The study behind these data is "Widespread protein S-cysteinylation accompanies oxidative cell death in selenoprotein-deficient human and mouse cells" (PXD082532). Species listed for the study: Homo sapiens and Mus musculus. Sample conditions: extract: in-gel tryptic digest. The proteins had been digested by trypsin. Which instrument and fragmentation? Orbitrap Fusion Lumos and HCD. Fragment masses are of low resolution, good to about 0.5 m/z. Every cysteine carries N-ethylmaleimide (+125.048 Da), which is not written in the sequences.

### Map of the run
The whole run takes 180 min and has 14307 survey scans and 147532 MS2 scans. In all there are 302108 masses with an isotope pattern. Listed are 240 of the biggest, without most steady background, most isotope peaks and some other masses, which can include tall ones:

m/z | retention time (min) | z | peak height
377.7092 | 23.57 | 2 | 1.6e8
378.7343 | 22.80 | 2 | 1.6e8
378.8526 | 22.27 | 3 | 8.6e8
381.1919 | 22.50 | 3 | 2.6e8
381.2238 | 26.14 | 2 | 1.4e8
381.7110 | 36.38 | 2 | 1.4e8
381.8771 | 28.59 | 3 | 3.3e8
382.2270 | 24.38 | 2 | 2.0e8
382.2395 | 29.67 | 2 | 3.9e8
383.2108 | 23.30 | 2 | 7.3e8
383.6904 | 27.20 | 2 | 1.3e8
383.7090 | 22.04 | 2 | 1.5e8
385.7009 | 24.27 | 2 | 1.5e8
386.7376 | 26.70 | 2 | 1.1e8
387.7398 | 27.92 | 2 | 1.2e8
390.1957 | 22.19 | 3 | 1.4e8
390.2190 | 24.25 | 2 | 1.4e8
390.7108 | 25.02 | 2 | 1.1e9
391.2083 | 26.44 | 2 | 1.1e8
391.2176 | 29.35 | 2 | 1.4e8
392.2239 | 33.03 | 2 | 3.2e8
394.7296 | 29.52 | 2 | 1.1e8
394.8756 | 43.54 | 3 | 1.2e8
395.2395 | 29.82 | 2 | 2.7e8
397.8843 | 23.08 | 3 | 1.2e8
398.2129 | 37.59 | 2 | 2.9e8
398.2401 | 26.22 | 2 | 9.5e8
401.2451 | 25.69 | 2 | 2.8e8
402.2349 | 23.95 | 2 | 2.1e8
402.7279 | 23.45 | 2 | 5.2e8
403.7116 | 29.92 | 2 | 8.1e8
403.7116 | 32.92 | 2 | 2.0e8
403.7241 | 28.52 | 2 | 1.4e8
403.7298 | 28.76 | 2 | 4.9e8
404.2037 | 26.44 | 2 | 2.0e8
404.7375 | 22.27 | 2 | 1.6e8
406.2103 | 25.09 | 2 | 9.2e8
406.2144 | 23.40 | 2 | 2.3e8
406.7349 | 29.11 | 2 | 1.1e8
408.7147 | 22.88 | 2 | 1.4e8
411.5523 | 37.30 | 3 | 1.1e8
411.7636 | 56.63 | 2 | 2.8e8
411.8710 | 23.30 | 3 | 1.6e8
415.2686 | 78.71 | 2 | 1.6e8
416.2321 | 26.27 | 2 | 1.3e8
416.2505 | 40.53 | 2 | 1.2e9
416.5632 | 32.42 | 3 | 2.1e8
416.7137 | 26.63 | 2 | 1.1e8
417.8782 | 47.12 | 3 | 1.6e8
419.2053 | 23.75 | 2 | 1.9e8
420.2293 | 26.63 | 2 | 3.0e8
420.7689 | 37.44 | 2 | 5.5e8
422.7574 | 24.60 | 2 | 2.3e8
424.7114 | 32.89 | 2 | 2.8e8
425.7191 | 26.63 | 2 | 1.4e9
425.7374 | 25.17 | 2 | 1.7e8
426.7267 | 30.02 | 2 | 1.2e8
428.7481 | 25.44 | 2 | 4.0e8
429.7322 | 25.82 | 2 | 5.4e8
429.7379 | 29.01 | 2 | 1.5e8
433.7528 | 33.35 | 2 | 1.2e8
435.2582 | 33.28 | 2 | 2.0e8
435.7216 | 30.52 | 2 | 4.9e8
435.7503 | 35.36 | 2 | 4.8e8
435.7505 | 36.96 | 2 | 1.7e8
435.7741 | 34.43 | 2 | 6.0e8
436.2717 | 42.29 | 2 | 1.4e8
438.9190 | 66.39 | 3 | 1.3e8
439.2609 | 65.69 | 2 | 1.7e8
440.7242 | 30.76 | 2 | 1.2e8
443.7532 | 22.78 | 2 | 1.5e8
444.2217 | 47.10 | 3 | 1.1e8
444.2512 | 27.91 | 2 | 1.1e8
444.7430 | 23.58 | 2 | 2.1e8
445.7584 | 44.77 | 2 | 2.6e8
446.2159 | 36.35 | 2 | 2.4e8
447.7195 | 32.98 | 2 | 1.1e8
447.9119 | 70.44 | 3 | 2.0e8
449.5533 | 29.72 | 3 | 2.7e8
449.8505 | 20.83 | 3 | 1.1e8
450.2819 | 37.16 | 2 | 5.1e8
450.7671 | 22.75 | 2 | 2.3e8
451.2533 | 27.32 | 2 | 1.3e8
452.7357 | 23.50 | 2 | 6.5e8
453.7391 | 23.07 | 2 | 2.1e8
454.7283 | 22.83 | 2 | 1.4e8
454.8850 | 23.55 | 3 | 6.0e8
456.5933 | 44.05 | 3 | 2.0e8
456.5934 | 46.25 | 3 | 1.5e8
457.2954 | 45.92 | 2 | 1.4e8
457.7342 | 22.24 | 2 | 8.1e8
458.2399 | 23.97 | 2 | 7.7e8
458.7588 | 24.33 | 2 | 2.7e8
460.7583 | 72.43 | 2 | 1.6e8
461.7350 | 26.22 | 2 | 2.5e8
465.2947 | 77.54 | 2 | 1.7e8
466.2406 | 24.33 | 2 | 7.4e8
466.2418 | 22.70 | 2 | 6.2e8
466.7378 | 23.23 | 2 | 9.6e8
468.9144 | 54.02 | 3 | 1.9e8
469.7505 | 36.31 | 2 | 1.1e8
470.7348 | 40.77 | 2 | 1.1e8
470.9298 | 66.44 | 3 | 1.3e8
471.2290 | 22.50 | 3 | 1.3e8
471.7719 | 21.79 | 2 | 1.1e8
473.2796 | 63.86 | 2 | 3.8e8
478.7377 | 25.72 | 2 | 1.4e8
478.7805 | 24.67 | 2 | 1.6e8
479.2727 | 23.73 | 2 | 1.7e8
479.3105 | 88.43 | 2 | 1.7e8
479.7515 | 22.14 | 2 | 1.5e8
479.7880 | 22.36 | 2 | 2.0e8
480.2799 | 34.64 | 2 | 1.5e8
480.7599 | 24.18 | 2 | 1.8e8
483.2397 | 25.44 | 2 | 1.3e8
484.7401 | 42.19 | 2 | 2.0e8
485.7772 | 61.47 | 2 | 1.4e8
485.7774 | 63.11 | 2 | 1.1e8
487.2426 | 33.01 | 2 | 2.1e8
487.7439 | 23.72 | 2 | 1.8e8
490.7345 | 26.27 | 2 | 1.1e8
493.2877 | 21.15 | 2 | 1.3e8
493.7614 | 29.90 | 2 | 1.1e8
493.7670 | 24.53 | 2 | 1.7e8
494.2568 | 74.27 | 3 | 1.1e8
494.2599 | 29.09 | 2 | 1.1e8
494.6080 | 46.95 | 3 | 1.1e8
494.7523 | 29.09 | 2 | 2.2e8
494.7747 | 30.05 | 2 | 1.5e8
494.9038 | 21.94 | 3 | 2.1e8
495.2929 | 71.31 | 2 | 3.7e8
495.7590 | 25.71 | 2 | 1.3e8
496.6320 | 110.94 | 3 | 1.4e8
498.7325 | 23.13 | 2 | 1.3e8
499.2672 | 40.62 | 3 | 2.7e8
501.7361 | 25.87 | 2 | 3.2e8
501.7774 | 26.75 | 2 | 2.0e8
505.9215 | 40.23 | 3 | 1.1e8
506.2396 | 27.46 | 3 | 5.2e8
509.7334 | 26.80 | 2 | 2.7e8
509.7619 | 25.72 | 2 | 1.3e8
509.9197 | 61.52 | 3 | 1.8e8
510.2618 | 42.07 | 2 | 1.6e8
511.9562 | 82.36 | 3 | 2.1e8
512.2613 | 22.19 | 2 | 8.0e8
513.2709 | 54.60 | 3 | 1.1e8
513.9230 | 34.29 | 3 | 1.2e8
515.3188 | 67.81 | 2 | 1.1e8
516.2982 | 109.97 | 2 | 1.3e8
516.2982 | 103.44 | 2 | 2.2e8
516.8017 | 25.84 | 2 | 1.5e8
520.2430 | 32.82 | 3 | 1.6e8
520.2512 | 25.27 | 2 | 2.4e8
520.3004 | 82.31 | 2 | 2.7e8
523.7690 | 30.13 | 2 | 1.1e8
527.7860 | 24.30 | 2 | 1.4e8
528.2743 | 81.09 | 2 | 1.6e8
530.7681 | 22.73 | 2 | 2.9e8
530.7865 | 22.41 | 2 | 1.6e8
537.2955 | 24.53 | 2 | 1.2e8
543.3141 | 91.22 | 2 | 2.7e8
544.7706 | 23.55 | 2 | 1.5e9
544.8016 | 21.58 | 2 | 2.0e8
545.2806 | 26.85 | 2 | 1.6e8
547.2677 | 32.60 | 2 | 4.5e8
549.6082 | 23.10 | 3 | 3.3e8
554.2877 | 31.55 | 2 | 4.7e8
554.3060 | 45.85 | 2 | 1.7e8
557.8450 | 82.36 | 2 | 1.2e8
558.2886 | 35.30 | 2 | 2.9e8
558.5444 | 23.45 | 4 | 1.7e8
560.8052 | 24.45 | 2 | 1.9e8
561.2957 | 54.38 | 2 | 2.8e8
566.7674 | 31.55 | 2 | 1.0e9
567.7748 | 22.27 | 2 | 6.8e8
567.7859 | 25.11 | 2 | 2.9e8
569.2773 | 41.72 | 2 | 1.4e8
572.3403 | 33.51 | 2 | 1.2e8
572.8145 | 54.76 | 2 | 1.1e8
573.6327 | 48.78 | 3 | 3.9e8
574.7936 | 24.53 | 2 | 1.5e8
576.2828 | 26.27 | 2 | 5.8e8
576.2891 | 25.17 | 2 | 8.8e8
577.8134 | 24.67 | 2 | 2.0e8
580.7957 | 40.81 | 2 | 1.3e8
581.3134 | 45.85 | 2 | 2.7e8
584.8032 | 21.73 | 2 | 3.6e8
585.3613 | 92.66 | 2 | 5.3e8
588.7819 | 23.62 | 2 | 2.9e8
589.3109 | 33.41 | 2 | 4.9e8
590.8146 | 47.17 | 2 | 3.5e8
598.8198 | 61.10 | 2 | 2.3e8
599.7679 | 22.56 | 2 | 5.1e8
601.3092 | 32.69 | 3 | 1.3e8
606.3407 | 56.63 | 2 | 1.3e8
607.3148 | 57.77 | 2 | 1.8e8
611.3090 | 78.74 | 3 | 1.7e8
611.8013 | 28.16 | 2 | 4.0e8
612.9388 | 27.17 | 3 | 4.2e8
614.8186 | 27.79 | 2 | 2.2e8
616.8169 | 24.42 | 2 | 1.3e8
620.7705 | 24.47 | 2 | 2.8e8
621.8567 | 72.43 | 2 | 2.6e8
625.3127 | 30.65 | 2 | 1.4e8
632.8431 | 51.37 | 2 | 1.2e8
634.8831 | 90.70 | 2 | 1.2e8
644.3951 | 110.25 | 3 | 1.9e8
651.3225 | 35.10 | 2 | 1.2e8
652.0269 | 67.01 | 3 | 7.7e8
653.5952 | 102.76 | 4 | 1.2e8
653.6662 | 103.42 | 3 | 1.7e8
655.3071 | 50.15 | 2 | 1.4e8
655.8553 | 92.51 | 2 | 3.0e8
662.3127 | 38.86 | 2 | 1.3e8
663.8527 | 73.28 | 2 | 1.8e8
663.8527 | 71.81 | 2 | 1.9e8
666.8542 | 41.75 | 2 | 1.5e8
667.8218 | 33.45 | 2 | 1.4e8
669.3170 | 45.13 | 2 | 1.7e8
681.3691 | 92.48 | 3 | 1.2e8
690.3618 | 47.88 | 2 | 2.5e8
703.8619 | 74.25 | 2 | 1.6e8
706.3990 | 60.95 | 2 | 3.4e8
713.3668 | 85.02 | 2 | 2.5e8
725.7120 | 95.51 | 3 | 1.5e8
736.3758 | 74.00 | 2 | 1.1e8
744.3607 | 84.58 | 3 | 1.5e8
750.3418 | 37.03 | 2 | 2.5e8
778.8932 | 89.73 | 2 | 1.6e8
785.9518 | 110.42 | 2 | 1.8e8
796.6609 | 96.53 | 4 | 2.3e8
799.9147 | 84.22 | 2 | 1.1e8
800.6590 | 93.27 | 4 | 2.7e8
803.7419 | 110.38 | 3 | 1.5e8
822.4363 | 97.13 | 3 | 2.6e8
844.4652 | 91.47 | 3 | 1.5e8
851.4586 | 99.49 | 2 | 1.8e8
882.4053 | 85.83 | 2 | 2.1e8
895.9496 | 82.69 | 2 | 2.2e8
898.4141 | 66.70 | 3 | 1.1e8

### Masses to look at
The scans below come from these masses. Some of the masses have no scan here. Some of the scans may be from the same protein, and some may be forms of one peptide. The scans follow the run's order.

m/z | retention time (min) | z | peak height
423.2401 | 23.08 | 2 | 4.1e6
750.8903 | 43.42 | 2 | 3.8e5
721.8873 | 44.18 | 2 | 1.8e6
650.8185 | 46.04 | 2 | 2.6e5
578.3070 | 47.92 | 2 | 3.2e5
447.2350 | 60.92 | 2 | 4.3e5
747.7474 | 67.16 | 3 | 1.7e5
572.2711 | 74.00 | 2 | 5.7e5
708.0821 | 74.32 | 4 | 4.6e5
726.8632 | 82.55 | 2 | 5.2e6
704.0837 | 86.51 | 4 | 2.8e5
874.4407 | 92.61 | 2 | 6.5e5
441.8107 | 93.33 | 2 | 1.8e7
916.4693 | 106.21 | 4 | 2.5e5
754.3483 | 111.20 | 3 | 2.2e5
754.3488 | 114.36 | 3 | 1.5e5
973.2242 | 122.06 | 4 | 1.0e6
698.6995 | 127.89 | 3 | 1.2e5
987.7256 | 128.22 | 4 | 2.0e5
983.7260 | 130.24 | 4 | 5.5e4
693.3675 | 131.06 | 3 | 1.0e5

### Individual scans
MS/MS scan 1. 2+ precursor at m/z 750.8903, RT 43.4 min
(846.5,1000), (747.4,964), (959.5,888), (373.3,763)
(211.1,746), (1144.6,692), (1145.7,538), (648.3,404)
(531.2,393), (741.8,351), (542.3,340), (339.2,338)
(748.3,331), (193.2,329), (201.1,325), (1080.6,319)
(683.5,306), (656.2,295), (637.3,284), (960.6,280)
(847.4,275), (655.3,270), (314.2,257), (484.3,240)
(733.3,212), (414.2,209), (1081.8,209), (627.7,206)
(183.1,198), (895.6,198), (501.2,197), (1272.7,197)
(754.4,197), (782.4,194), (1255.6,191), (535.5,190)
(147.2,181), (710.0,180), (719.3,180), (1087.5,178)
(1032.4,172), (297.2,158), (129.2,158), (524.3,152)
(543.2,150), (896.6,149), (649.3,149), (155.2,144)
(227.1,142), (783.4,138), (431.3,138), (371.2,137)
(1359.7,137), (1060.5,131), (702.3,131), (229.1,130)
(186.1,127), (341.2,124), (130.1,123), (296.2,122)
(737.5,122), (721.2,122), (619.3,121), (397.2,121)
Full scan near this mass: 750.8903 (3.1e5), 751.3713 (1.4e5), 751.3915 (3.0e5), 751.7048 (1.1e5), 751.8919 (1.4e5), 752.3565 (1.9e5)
Assignments: y1-H2O 129.2 | y1 147.2 | a2 201.1 | b2-H2O 211.1 | b2 229.1 | b3-H2O 339.2 | y3 373.3 | b4-NH3 397.2 | b4 414.2 | y4-NH3 484.3 | y4 501.2 | b5-H2O 524.3 | y9-H2O²⁺ 535.5 | b5 542.3 | b5 iso1 543.2 | b6-H2O or y11²⁺ 637.3 | y5 648.3 | y5 iso1 649.3 | b6 655.3 | parent-H2O²⁺ 741.8 | y6 747.4 | y6 iso1 748.3 | b7 754.4 | y7 846.5 | y7 iso1 847.4 | y8 959.5 | y8 iso1 960.6 | y9 1087.5 | y10 1144.6 | y10 iso1 1145.7 | y11-NH3 1255.6 | y11 1272.7 | y12 1359.7
ID: [+42.0106]-VSQGQLVVM[+15.9949]QPEK (confidence 55%)
Source protein: Protein disulfide-isomerase A4 (PDIA4, P13667, Homo sapiens), if the peptide is right

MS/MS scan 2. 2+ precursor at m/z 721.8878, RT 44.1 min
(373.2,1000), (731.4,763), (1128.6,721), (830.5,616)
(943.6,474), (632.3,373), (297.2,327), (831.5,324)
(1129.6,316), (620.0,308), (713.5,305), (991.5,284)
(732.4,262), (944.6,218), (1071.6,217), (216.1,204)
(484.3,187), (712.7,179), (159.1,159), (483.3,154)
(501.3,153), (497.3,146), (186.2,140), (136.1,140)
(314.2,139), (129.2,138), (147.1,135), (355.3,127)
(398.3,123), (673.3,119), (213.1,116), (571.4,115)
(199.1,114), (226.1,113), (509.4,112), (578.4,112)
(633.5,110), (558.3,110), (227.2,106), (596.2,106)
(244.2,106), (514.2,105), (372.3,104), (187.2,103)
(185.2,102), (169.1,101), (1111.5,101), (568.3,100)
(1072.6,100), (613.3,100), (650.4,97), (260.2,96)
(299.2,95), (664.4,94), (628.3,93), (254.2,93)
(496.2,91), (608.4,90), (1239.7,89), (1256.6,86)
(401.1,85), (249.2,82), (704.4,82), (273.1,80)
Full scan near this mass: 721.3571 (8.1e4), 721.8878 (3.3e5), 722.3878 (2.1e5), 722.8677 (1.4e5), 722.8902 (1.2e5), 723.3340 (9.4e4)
Assignments: y1-H2O 129.2 | y1 147.1 | a2 159.1 | b2-H2O 169.1 | b2 187.2 | b3-H2O 297.2 | y3-H2O or b4-NH3 355.3 | b4 372.3 | y3 373.2 | b5-NH3 or y4-H2O 483.3 | y4-NH3 484.3 | y4 501.3 | b6-NH3 596.2 | b6 613.3 | y11-H2O²⁺ 620.0 | y5 632.3 | y5 iso1 633.5 | y6 731.4 | y6 iso1 732.4 | y7 830.5 | y7 iso1 831.5 | y8 943.6 | y8 iso1 944.6 | y9 1071.6 | y9 iso1 1072.6 | y10 1128.6 | y10 iso1 1129.6 | y11-NH3 1239.7 | y11 1256.6
ID: VSQGQLVVMQPEK (confidence 99%)
Source protein: Protein disulfide-isomerase A4 (PDIA4, P13667, Homo sapiens)

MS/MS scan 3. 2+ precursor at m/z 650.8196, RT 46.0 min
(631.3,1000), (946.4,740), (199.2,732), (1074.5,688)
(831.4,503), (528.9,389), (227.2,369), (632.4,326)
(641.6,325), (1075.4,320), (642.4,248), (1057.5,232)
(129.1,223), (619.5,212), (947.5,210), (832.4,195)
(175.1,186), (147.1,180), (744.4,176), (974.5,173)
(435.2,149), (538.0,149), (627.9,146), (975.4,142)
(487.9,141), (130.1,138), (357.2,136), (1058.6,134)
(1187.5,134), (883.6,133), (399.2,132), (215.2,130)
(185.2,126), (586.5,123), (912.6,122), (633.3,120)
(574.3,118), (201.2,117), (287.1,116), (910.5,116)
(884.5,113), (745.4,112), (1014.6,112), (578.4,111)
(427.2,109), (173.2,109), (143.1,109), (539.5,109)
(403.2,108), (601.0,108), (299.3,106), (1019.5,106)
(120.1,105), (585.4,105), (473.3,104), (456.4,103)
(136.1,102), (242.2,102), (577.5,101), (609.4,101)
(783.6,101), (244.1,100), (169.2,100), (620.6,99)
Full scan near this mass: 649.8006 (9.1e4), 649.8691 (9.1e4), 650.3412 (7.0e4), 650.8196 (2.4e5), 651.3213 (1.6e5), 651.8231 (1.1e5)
Assignments: y1 175.1 | a2 199.2 | b2 227.2 | y2 403.2 | y9-H2O²⁺ 528.9 | y9²⁺ 538.0 | y4 574.3 | y5 631.3 | y5 iso1 632.4 | parent-H2O²⁺ 641.6 | y6 744.4 | y7 831.4 | y7 iso1 832.4 | y8 946.4 | y8 iso1 947.5 | y9 1074.5 | y9 iso1 1075.4 | y10 1187.5
ID: ILQDSLGGNCR (confidence 99%)
Source protein: Kinesin-1 heavy chain (KIF5B, P33176, Homo sapiens) (or a close relative)

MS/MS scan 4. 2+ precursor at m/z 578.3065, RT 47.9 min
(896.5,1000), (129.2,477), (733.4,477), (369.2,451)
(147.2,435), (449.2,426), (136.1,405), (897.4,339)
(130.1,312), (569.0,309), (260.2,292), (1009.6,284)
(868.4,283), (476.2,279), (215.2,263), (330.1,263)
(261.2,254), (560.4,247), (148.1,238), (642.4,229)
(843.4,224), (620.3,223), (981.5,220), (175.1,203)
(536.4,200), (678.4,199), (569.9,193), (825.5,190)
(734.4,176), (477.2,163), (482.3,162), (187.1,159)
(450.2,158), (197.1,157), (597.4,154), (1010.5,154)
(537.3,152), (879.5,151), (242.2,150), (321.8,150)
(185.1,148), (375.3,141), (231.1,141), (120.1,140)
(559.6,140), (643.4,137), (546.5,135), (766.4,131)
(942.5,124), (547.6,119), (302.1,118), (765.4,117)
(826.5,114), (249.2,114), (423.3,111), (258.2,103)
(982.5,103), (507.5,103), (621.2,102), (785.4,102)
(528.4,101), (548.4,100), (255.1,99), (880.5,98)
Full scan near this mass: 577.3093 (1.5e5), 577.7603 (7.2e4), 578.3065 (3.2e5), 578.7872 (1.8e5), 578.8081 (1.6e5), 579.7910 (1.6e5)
Assignments: no ion series assigned
ID: unknown

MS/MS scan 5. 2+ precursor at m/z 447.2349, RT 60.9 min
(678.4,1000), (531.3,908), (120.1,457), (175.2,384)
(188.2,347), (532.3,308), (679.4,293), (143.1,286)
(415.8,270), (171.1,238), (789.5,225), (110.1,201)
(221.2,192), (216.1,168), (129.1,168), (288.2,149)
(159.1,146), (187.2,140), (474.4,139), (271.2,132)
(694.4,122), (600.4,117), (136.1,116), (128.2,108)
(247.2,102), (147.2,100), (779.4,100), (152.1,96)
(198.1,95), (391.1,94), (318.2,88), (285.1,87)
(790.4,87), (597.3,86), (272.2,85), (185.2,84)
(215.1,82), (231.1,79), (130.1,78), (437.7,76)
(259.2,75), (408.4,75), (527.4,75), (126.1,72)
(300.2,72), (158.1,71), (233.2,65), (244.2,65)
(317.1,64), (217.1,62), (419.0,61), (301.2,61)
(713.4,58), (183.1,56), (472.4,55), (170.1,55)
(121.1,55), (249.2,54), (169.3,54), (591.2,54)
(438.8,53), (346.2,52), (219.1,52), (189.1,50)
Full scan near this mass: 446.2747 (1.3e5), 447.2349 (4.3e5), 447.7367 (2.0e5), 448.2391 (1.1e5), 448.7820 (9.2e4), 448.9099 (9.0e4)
Assignments: F immonium 120.1 | y1-NH3 158.1 | W immonium 159.1 | y1 175.2 | a2 188.2 | b2-H2O 198.1 | b2 216.1 | y2-NH3 271.2 | y2 288.2 | b3-NH3 346.2 | y3 474.4 | y4 531.3 | y4 iso1 532.3 | y5 678.4 | y5 iso1 679.4 | y6 779.4
ID: NTFGWIR (confidence 95%)
Source protein: Proton-coupled zinc antiporter SLC30A1 (SLC30A1, Q9Y6M5, Homo sapiens)

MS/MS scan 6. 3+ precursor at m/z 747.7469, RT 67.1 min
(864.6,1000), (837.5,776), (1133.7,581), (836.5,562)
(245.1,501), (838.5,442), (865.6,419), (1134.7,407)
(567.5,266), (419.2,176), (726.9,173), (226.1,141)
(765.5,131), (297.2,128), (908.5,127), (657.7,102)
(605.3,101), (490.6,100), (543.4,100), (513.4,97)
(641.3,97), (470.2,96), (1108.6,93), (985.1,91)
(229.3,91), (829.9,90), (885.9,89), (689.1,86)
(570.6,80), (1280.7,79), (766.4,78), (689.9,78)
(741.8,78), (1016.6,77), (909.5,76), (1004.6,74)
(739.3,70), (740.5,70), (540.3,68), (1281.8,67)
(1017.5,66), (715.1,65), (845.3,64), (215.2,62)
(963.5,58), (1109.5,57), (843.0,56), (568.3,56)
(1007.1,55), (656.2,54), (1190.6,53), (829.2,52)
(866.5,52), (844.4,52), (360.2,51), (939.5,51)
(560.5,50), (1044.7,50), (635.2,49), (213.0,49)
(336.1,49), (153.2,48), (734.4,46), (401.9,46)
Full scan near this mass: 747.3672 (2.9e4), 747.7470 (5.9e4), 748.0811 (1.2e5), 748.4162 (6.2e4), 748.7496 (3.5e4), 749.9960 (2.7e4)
Assignments: y9²⁺ 419.2 | b6 540.3 | y12²⁺ 567.5 | y13²⁺ 641.3 | y8 740.5 | b9 765.5 | b9 iso1 766.4 | y9 837.5 | y9 iso1 838.5 | b10 864.6 | b10 iso1 865.6 | y10 908.5 | y10 iso1 909.5 | b12 1108.6 | b12 iso1 1109.5 | y12 1133.7 | y12 iso1 1134.7 | y13 1280.7 | y13 iso1 1281.8
ID: AAGR[+14.0157]GIPAGVPM[+15.9949]PQAPAGLAGPVR (confidence 35%)
Source protein: Small nuclear ribonucleoprotein-associated proteins B and B' (SNRPB, P14678, Homo sapiens), if the peptide is right

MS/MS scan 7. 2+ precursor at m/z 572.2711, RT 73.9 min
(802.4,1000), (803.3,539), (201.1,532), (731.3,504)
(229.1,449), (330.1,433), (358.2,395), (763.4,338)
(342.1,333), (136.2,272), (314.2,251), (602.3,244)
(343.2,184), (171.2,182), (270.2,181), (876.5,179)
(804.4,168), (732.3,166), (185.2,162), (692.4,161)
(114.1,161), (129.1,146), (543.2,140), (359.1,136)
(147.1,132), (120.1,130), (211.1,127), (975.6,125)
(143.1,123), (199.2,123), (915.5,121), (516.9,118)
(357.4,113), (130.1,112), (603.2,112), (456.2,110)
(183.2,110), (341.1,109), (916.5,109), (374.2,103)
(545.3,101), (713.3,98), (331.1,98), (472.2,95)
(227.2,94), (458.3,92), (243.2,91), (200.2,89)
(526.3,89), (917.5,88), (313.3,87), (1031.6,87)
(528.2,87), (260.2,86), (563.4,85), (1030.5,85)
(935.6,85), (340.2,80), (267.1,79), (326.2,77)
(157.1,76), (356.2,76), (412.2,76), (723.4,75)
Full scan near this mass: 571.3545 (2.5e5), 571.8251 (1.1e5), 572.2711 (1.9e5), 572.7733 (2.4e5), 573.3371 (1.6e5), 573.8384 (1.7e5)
Assignments: b1 114.1 | y1-H2O 129.1 | y1 147.1 | a2 201.1 | b2-H2O 211.1 | b2 229.1 | y2-NH3 243.2 | y2 260.2 | a3 314.2 | b3 342.1 | y3-H2O 356.2 | y3 374.2 | y7²⁺ 458.3 | parent-H2O²⁺ 563.4 | y4 602.3 | y4 iso1 603.2 | y5-H2O 713.3 | y5 731.3 | y5 iso1 732.3 | y6 802.4 | y6 iso1 803.3 | y7 915.5 | y8 1030.5
ID: [+42.0106]-ADLAECNIK (confidence 99%)
Source protein: Kinesin-1 heavy chain (KIF5B, P33176, Homo sapiens)

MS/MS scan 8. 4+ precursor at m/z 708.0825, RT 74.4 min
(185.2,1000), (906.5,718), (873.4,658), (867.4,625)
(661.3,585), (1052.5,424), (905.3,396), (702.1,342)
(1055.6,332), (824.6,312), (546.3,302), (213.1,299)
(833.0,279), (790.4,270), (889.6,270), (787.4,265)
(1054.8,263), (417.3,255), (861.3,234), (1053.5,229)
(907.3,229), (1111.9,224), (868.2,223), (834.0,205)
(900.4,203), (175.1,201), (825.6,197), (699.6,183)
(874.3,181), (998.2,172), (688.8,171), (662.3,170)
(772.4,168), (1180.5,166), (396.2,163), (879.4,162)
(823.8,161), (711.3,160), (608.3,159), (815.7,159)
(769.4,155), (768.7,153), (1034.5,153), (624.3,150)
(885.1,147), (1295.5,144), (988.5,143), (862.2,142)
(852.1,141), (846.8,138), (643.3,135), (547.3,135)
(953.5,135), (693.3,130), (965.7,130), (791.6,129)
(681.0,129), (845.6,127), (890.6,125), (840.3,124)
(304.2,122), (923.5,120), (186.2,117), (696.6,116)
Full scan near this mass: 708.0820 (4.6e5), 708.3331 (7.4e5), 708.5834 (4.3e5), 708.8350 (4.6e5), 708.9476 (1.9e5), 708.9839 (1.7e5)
Assignments: y1 175.1 | a2 185.2 | b2 213.1 | y2 304.2 | y3 417.3 | y4 546.3 | y4 iso1 547.3 | b5 608.3 | y5-H2O 643.3 | y5 661.3 | y5 iso1 662.3 | b17³⁺ 681.0 | b12²⁺ 711.3 | y6-H2O 772.4 | y6 790.4 | y13²⁺ 833.0 | y21³⁺ 873.4 | y14²⁺ or b15²⁺ 889.6 | y7 905.3 | y22³⁺ 906.5 | b8 923.5 | b9-H2O or y8-H2O 1034.5 | y8 or b9 1052.5 | y9 1180.5 | y10 1295.5
ID: LVEEHLDSEIQKLDQM[+15.9949]DEDELER (confidence 99%)
Source protein: Thioredoxin domain-containing protein 9 (TXNDC9, O14530, Homo sapiens)

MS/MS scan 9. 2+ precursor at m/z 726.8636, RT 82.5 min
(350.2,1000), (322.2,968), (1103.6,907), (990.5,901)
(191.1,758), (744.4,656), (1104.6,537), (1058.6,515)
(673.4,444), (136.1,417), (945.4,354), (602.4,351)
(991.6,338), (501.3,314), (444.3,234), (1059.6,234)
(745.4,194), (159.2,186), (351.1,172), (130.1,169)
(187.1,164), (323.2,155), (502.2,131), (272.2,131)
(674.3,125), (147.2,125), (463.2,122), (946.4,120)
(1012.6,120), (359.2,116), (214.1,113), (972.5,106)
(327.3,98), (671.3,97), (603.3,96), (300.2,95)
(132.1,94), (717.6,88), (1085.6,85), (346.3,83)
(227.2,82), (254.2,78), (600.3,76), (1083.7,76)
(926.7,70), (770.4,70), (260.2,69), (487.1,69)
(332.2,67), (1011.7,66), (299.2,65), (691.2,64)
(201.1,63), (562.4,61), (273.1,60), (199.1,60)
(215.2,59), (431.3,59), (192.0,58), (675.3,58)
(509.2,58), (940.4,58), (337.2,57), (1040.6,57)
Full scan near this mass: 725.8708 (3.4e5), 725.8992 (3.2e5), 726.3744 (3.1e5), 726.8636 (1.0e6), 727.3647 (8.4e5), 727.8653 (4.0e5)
Assignments: no ion series assigned
ID: unknown

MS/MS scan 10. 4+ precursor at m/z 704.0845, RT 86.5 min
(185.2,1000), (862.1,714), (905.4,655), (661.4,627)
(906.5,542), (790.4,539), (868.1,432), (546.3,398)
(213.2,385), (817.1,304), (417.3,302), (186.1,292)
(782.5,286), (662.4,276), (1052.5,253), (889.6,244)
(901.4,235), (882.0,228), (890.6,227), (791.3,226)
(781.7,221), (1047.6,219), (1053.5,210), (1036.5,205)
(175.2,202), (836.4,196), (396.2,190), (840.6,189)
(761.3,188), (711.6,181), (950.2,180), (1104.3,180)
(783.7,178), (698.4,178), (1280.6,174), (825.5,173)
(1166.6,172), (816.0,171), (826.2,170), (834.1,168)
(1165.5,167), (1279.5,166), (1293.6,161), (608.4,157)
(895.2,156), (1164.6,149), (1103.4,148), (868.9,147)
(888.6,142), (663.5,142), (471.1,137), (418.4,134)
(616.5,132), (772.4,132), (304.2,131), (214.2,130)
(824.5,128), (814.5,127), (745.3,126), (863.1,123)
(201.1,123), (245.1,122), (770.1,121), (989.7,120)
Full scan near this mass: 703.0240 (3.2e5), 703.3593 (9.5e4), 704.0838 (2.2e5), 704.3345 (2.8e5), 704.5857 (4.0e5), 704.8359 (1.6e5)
Relative to scan 8, this peptide measures about 15.99 Da lighter. Shared peaks include that scan's b12²⁺, y1, y2, y3, y4, y5, y6 and y7. Shifted by that mass, divided by the ion's charge: that scan's y9 to 1164.6, y10 to 1279.5, y21³⁺ to 868.1.
Assignments: y1 175.2 | a2 185.2 | b2 213.2 | y2 304.2 | y3 417.3 | b4 471.1 | y4 546.3 | b5 608.4 | y5 661.4 | y5 iso1 662.4 | b12²⁺ 711.6 | y6-H2O 772.4 | y6 790.4 | y6 iso1 791.3 | y13-H2O²⁺ 816.0 | b7 836.4 | y21³⁺ 868.1 | b15²⁺ 889.6 | y7 905.4 | y16²⁺ 989.7 | y8 1036.5 | b9 1052.5 | b9 iso1 1053.5 | y18²⁺ 1103.4 | y9 1164.6 | b10 1165.5 | y10 1279.5 | b11 1293.6
ID: LVEEHLDSEIQKLDQMDEDELER (confidence 99%)
Source protein: Thioredoxin domain-containing protein 9 (TXNDC9, O14530, Homo sapiens)

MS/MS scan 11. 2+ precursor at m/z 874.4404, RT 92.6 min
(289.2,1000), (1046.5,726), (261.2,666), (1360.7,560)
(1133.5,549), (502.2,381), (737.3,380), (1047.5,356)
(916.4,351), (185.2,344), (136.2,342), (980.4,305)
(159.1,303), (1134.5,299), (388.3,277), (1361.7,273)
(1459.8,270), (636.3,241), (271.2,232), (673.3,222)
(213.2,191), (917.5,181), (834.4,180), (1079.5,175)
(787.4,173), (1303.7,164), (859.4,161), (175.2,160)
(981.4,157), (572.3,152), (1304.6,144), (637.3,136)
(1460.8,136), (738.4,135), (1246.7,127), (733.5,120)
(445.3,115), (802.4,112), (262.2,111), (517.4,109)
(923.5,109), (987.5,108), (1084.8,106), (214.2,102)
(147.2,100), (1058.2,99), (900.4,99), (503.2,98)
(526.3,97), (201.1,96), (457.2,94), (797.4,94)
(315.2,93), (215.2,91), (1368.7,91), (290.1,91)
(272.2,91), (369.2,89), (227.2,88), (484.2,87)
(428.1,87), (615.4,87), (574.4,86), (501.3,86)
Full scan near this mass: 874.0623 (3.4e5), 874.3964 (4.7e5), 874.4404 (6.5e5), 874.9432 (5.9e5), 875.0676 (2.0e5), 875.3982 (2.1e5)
Assignments: y1 147.2 | a2 261.2 | b2-H2O 271.2 | b2 289.2 | b3 or y3 388.3 | b4 445.3 | b5 502.2 | b5 iso1 503.2 | y4 517.4 | b6 615.4 | y6 733.5 | y7 834.4 | a10 987.5 | y9 1046.5 | y9 iso1 1047.5 | y10 1133.5 | y10 iso1 1134.5 | y11 1246.7 | y12 1303.7 | y12 iso1 1304.6 | y13 1360.7 | y13 iso1 1361.7 | y14 1459.8 | y14 iso1 1460.8
ID: [+42.0106]-VFVGGLSPDTSEEQIK (confidence 60%)
Source protein: Heterogeneous nuclear ribonucleoprotein D-like (HNRNPDL, O14979, Homo sapiens), if the peptide is right

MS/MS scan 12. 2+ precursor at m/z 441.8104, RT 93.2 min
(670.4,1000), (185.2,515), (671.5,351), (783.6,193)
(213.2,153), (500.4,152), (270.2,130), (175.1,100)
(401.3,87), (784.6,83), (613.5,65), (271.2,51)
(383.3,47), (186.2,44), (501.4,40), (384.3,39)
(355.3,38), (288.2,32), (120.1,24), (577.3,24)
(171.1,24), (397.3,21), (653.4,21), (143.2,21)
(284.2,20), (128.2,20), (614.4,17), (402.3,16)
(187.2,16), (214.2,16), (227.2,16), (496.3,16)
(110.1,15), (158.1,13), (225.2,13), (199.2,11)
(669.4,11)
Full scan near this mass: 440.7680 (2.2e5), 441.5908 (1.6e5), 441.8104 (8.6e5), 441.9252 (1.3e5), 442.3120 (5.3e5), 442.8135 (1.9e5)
Assignments: y1 175.1 | a2 185.2 | b2 213.2 | b3 270.2 | y2 288.2 | a4 355.3 | y3 401.3 | y3 iso1 402.3 | y4 500.4 | y4 iso1 501.4 | b6-H2O 577.3 | y5 613.5 | y5 iso1 614.4 | y6-NH3 653.4 | y6 670.4 | y6 iso1 671.5 | y7 783.6 | y7 iso1 784.6
ID: VLGLVLLR (confidence 99%)
Source protein: Small nuclear ribonucleoprotein-associated proteins B and B' (SNRPB, P14678, Homo sapiens) (or a close relative)

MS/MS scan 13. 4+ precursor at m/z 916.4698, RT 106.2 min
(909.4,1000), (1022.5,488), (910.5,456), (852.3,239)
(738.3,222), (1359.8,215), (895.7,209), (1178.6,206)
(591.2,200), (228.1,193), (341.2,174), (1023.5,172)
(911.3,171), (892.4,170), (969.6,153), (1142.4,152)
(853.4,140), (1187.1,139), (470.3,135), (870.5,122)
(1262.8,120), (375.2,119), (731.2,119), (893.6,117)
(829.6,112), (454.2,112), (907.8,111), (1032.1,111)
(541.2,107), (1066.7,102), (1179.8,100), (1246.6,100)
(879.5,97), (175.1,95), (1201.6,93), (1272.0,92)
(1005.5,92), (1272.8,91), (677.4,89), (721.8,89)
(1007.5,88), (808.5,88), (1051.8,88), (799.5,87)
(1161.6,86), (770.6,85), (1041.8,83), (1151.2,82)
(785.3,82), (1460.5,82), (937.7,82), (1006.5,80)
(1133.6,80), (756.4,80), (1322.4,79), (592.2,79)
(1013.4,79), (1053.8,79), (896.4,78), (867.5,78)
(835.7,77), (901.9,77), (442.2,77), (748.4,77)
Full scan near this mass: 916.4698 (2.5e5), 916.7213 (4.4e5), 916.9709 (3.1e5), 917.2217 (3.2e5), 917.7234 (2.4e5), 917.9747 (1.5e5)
Assignments: y1 175.1 | b2 228.1 | b3 341.2 | y3 375.2 | a4 442.2 | b4 470.3 | b5 541.2 | y5 591.2 | y5 iso1 592.2 | y6 738.3 | y7 852.3 | y7 iso1 853.4 | b8-H2O 870.5 | y8-NH3 892.4 | y8-NH3 iso1 893.6 | y8 909.4 | y8 iso1 910.5 | y9-NH3 1005.5 | b18-H2O²⁺ 1007.5 | y9 1022.5 | y9 iso1 1023.5 | y29³⁺ 1041.8 | b21²⁺ 1151.2 | y11-NH3 1161.6 | y11 1178.6 | y11 iso1 1179.8 | b11 1246.6 | b24-H2O²⁺ 1262.8 | b24²⁺ 1272.0 | b12 1359.8
ID: [+42.0106]-ANLEAFTVDKDITLTNDKPATAIGVIGNFTDAER (confidence 85%)
Source protein: Kinesin-1 heavy chain (KIF5B, P33176, Homo sapiens)

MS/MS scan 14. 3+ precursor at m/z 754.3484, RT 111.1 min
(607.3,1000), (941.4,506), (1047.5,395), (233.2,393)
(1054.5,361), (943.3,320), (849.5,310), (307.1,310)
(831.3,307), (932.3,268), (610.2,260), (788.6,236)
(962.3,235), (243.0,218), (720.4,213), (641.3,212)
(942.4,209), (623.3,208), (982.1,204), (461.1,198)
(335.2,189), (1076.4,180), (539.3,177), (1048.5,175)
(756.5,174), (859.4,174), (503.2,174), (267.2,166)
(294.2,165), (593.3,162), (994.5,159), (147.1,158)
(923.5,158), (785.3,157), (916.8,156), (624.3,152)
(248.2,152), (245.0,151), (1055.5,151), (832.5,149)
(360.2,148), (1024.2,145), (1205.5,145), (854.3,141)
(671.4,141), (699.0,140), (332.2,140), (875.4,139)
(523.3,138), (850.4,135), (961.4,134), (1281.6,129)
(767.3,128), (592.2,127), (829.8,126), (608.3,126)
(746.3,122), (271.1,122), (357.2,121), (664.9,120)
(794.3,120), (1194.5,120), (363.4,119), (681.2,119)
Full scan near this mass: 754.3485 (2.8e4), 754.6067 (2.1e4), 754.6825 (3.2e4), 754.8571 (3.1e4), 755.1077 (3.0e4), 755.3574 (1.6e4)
Assignments: y1 147.1 | y2 248.2 | a2 307.1 | b2 335.2 | y3 363.4 | b4 539.3 | b5-H2O 592.2 | b10²⁺ 593.3 | y5 607.3 | y5 iso1 608.3 | b5 610.2 | b11-H2O²⁺ 641.3 | y6 720.4 | y7 849.5 | y7 iso1 850.4 | b8 943.3 | y9 1076.4 | y10 1205.5
ID: [+42.0106]-EYFGAFGEIENIELPM[+15.9949]DTK (confidence 85%)
Source protein: Heterogeneous nuclear ribonucleoprotein D-like (HNRNPDL, O14979, Homo sapiens)

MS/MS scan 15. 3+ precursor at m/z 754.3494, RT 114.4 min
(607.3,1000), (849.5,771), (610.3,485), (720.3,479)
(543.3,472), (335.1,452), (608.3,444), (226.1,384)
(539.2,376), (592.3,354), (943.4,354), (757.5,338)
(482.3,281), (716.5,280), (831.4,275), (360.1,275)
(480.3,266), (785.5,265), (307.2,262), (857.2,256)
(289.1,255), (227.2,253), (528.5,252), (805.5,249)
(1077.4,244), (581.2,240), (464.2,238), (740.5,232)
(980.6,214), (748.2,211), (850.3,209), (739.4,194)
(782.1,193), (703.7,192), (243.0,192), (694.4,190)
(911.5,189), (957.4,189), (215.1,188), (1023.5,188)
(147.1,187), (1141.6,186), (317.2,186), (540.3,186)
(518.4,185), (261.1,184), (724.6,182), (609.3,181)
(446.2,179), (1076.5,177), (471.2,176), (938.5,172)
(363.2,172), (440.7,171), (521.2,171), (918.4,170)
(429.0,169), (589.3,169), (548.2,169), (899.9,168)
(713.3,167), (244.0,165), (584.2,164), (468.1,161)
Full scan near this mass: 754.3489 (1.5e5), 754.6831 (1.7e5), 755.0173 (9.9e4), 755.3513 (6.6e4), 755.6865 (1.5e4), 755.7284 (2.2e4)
Same precursor as scan 14, but 3 min later. The peaks in common include that scan's b5, b8, y1, y3, y5, y6, y7 and y9.
Assignments: y1 147.1 | a2 307.2 | b2-H2O 317.2 | b2 335.1 | y3 363.2 | b3-H2O 464.2 | b3 482.3 | b4-H2O 521.2 | b4 539.2 | b5-H2O 592.3 | y5 607.3 | y5 iso1 608.3 | b5 610.3 | y6 720.3 | y12²⁺ 724.6 | b6 757.5 | y7-H2O 831.4 | y7 849.5 | y7 iso1 850.3 | b8 943.4 | y9 1076.5
ID: [+42.0106]-EYFGAFGEIENIELPM[+15.9949]DTK (confidence 90%)
Source protein: Heterogeneous nuclear ribonucleoprotein D-like (HNRNPDL, O14979, Homo sapiens)

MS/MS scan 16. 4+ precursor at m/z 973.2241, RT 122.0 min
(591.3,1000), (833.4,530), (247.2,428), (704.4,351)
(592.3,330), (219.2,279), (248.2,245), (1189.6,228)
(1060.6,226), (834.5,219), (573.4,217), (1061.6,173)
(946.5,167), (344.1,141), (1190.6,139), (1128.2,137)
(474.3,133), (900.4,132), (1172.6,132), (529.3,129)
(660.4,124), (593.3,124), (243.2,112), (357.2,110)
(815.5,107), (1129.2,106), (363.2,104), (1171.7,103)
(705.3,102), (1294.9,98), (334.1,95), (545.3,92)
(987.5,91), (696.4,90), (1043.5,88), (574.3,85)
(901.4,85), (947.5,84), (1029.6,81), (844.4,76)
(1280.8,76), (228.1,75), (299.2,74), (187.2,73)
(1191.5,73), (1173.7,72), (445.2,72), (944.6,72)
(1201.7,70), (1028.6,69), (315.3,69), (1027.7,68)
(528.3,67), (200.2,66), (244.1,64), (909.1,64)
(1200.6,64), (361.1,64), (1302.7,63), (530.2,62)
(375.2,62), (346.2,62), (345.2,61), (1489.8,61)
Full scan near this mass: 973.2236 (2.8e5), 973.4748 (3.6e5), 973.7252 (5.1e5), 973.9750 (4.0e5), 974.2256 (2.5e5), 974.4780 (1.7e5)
Assignments: a2 219.2 | b2 247.2 | y2 248.2 | y3 363.2 | a4 375.2 | b6 573.4 | y5 591.3 | y5 iso1 592.3 | b7 660.4 | y6 704.4 | y6 iso1 705.3 | y7-H2O or y21³⁺ 815.5 | y7 833.4 | y7 iso1 834.5 | b17²⁺ 909.1 | y8 946.5 | y8 iso1 947.5 | y18-H2O²⁺ 1028.6 | y9 or b11 1060.6 | b21²⁺ 1128.2 | y10 or b12 1189.6 | b22²⁺ 1201.7 | b24²⁺ 1294.9 | y11 1302.7
ID: VFVGGLSPDTSEEQIKEYFGAFGEIENIELPMDTK (confidence 99%)
Source protein: Heterogeneous nuclear ribonucleoprotein D-like (HNRNPDL, O14979, Homo sapiens)

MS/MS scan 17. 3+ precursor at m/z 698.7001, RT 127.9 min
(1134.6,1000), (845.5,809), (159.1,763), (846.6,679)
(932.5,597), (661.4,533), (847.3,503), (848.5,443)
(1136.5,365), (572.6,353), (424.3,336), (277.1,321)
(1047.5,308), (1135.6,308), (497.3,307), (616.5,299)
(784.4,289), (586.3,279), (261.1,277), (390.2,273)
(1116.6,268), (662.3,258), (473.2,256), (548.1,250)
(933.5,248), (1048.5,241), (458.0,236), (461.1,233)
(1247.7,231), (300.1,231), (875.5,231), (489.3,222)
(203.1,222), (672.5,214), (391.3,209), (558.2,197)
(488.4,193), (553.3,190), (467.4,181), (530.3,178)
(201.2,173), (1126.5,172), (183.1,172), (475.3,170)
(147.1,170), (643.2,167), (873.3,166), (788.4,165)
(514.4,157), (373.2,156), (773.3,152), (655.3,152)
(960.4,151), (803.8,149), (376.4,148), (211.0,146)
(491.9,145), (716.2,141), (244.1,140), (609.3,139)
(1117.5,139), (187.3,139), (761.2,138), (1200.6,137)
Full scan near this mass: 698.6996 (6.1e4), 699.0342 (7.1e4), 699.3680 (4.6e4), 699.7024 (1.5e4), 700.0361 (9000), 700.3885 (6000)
Assignments: y1 147.1 | W immonium 159.1 | y3²⁺ 187.3 | b2 261.1 | y3 373.2 | b3 390.2 | b7²⁺ 424.3 | y4 488.4 | b11-H2O²⁺ 616.5 | b6-H2O 643.2 | b6 661.4 | b6 iso1 662.3 | b14²⁺ 803.8 | y7 845.5 | b7 847.3 | y8 932.5 | y8 iso1 933.5 | b8 960.4 | b9 or y9 1047.5 | y10-H2O 1116.6 | y10-H2O iso1 1117.5 | y10 1134.6 | y10 iso1 1135.6 | y11 1247.7
ID: IM[+15.9949]ESLAWLSDSPLFDLIK (confidence 99%)
Source protein: Retinoblastoma-associated protein (RB1, P06400, Homo sapiens)

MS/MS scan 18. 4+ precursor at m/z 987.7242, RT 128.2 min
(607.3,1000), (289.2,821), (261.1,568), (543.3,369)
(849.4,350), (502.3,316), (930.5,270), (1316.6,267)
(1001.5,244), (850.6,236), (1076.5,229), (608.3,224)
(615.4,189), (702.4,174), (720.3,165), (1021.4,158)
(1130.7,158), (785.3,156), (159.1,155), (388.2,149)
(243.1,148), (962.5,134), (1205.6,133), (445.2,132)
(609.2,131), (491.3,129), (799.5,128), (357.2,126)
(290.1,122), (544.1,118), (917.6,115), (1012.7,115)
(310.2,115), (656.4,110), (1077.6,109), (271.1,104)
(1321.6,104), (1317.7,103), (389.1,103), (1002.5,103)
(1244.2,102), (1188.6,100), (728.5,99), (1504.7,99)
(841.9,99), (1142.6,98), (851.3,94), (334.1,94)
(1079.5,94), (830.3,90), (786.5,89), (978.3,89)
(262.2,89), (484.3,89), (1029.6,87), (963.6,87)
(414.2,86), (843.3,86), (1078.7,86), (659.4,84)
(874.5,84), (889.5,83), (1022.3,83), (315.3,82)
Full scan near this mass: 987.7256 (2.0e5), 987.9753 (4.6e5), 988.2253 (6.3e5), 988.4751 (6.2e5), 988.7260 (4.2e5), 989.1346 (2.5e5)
Relative to scan 15, the neutral mass is about 1686.84 Da heavier. The peaks in common include that scan's y5, y6, y7 and y9.
Assignments: a2 261.1 | b2-H2O 271.1 | b2 289.2 | b3 388.2 | b4 445.2 | b5-H2O 484.3 | b5 502.3 | y5 607.3 | y5 iso1 608.3 | b6 615.4 | b7 702.4 | y6 720.3 | b8 799.5 | y7 849.4 | y7 iso1 850.6 | b17²⁺ 930.5 | y8 962.5 | y8 iso1 963.6 | y9 1076.5 | y9 iso1 1077.6 | y10-NH3 1188.6 | y10 1205.6 | y13 1504.7
ID: [+42.0106]-VFVGGLSPDTSEEQIKEYFGAFGEIENIELPM[+15.9949]DTK (confidence 90%)
Source protein: Heterogeneous nuclear ribonucleoprotein D-like (HNRNPDL, O14979, Homo sapiens)

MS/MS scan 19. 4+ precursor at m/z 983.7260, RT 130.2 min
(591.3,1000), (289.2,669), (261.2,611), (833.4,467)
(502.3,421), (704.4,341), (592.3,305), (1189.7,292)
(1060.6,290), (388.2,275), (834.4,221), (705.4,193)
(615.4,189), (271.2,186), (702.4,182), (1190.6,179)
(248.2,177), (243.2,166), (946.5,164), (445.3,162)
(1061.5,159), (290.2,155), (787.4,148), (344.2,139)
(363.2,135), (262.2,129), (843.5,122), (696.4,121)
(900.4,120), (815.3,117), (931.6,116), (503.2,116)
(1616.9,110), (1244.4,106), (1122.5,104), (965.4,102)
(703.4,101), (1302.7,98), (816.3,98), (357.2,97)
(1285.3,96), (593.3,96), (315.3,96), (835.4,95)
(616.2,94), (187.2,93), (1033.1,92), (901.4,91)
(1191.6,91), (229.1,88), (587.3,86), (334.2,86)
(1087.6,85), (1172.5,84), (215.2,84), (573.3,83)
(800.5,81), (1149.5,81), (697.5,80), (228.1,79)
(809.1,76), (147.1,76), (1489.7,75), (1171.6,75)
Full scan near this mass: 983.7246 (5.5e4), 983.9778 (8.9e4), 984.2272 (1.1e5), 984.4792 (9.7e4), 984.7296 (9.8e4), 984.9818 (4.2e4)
Compared with scan 18, the neutral mass is about 15.99 Da lighter. The peaks in common include scan 18's b2, b3, b4, b5, b6 and b7. Shifted by that mass: that scan's y5 to 591.3, y6 to 704.4, y7 to 833.4, y8 to 946.5, y9 to 1060.6.
Assignments: y1 147.1 | y2 248.2 | a2 261.2 | b2-H2O 271.2 | b2 289.2 | y3 363.2 | b3 388.2 | b4 445.3 | b5 502.3 | b5 iso1 503.2 | y5-H2O 573.3 | y5 591.3 | y5 iso1 592.3 | b6 615.4 | b6 iso1 616.2 | b7 702.4 | b7 iso1 703.4 | y6 704.4 | y6 iso1 705.4 | y7 833.4 | y7 iso1 834.4 | y8 946.5 | y9 1060.6 | y9 iso1 1061.5 | b21²⁺ 1149.5 | y10-H2O 1171.6 | y10-NH3 1172.5 | y10 1189.7 | y10 iso1 1190.6 | y11 1302.7
ID: [+42.0106]-VFVGGLSPDTSEEQIKEYFGAFGEIENIELPMDTK (confidence 90%)
Source protein: Heterogeneous nuclear ribonucleoprotein D-like (HNRNPDL, O14979, Homo sapiens)

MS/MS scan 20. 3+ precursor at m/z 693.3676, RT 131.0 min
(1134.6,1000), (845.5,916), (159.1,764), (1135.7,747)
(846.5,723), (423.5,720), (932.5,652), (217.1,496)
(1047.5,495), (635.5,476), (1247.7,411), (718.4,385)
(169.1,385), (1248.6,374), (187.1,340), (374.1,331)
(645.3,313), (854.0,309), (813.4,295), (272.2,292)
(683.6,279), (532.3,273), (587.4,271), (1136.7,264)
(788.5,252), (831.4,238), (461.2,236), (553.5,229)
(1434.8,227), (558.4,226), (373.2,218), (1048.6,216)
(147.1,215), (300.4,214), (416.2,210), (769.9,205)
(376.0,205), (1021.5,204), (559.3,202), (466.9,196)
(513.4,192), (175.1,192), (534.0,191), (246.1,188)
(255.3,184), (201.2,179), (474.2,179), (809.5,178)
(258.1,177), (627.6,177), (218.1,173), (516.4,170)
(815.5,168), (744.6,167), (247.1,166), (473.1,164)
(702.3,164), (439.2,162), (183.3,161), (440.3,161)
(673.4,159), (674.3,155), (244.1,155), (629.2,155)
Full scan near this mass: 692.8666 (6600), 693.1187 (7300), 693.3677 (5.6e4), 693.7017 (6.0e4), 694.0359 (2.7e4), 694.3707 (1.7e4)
Compared with scan 17, this peptide measures about 16.00 Da lighter. Shared peaks include that scan's y1, y3, y3²⁺, y7, y8, y10 and y11. Moved by the same mass, divided by the ion's charge: that scan's b3 to 374.1, b6 to 645.3, b7 to 831.4, b7²⁺ to 416.2.
Assignments: y1 147.1 | W immonium 159.1 | y3²⁺ 187.1 | a2 217.1 | y3 373.2 | b3 374.1 | b7²⁺ 416.2 | y7²⁺ 423.5 | b4 461.2 | y8²⁺ 466.9 | b9²⁺ 516.4 | y5 635.5 | b6 645.3 | y14²⁺ 809.5 | b7-H2O 813.4 | b7 831.4 | y7 845.5 | y8 932.5 | y9 1047.5 | y9 iso1 1048.6 | y10 1134.6 | y10 iso1 1135.7 | y11 1247.7 | y11 iso1 1248.6
ID: IMESLAWLSDSPLFDLIK (confidence 99%)
Source protein: Retinoblastoma-associated protein (RB1, P06400, Homo sapiens)

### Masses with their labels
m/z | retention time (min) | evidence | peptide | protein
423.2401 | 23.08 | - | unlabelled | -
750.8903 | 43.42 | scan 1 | [+42.0106]-VSQGQLVVM[+15.9949]QPEK (uncertain) | PDIA4, if the peptide is right
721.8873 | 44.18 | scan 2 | VSQGQLVVMQPEK | PDIA4
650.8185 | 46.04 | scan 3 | ILQDSLGGNCR | KIF5B (or a close relative)
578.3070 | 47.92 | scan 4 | unlabelled | -
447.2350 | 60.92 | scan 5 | NTFGWIR | SLC30A1
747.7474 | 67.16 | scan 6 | AAGR[+14.0157]GIPAGVPM[+15.9949]PQAPAGLAGPVR (only a guess) | SNRPB, if the peptide is right
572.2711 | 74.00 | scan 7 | [+42.0106]-ADLAECNIK | KIF5B
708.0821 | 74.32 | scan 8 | LVEEHLDSEIQKLDQM[+15.9949]DEDELER | TXNDC9
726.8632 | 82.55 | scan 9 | unlabelled | -
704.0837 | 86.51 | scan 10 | LVEEHLDSEIQKLDQMDEDELER | TXNDC9
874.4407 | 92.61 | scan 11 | [+42.0106]-VFVGGLSPDTSEEQIK (uncertain) | HNRNPDL, if the peptide is right
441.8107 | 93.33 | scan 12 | VLGLVLLR | SNRPB (or a close relative)
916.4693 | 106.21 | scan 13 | [+42.0106]-ANLEAFTVDKDITLTNDKPATAIGVIGNFTDAER | KIF5B
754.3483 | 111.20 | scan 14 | [+42.0106]-EYFGAFGEIENIELPM[+15.9949]DTK | HNRNPDL
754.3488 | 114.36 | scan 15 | [+42.0106]-EYFGAFGEIENIELPM[+15.9949]DTK | HNRNPDL
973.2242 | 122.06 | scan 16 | VFVGGLSPDTSEEQIKEYFGAFGEIENIELPMDTK | HNRNPDL
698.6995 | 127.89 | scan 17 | IM[+15.9949]ESLAWLSDSPLFDLIK | RB1
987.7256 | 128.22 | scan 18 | [+42.0106]-VFVGGLSPDTSEEQIKEYFGAFGEIENIELPM[+15.9949]DTK | HNRNPDL
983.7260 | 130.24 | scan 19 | [+42.0106]-VFVGGLSPDTSEEQIKEYFGAFGEIENIELPMDTK | HNRNPDL
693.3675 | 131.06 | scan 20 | IMESLAWLSDSPLFDLIK | RB1

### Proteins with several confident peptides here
- Scans 3, 7 and 13: 3 peptides of Kinesin-1 heavy chain (KIF5B, P33176, Homo sapiens). These scans cover residues 2-10, 285-295 and 385-418 of its 963 residues. 1 of the peptides could also come from a close relative.
- Scans 14, 15, 16, 18 and 19: 2 peptides of Heterogeneous nuclear ribonucleoprotein D-like (HNRNPDL, O14979, Homo sapiens). These scans cover residues 235-269 of its 420 residues. Scan 11 may belong here too.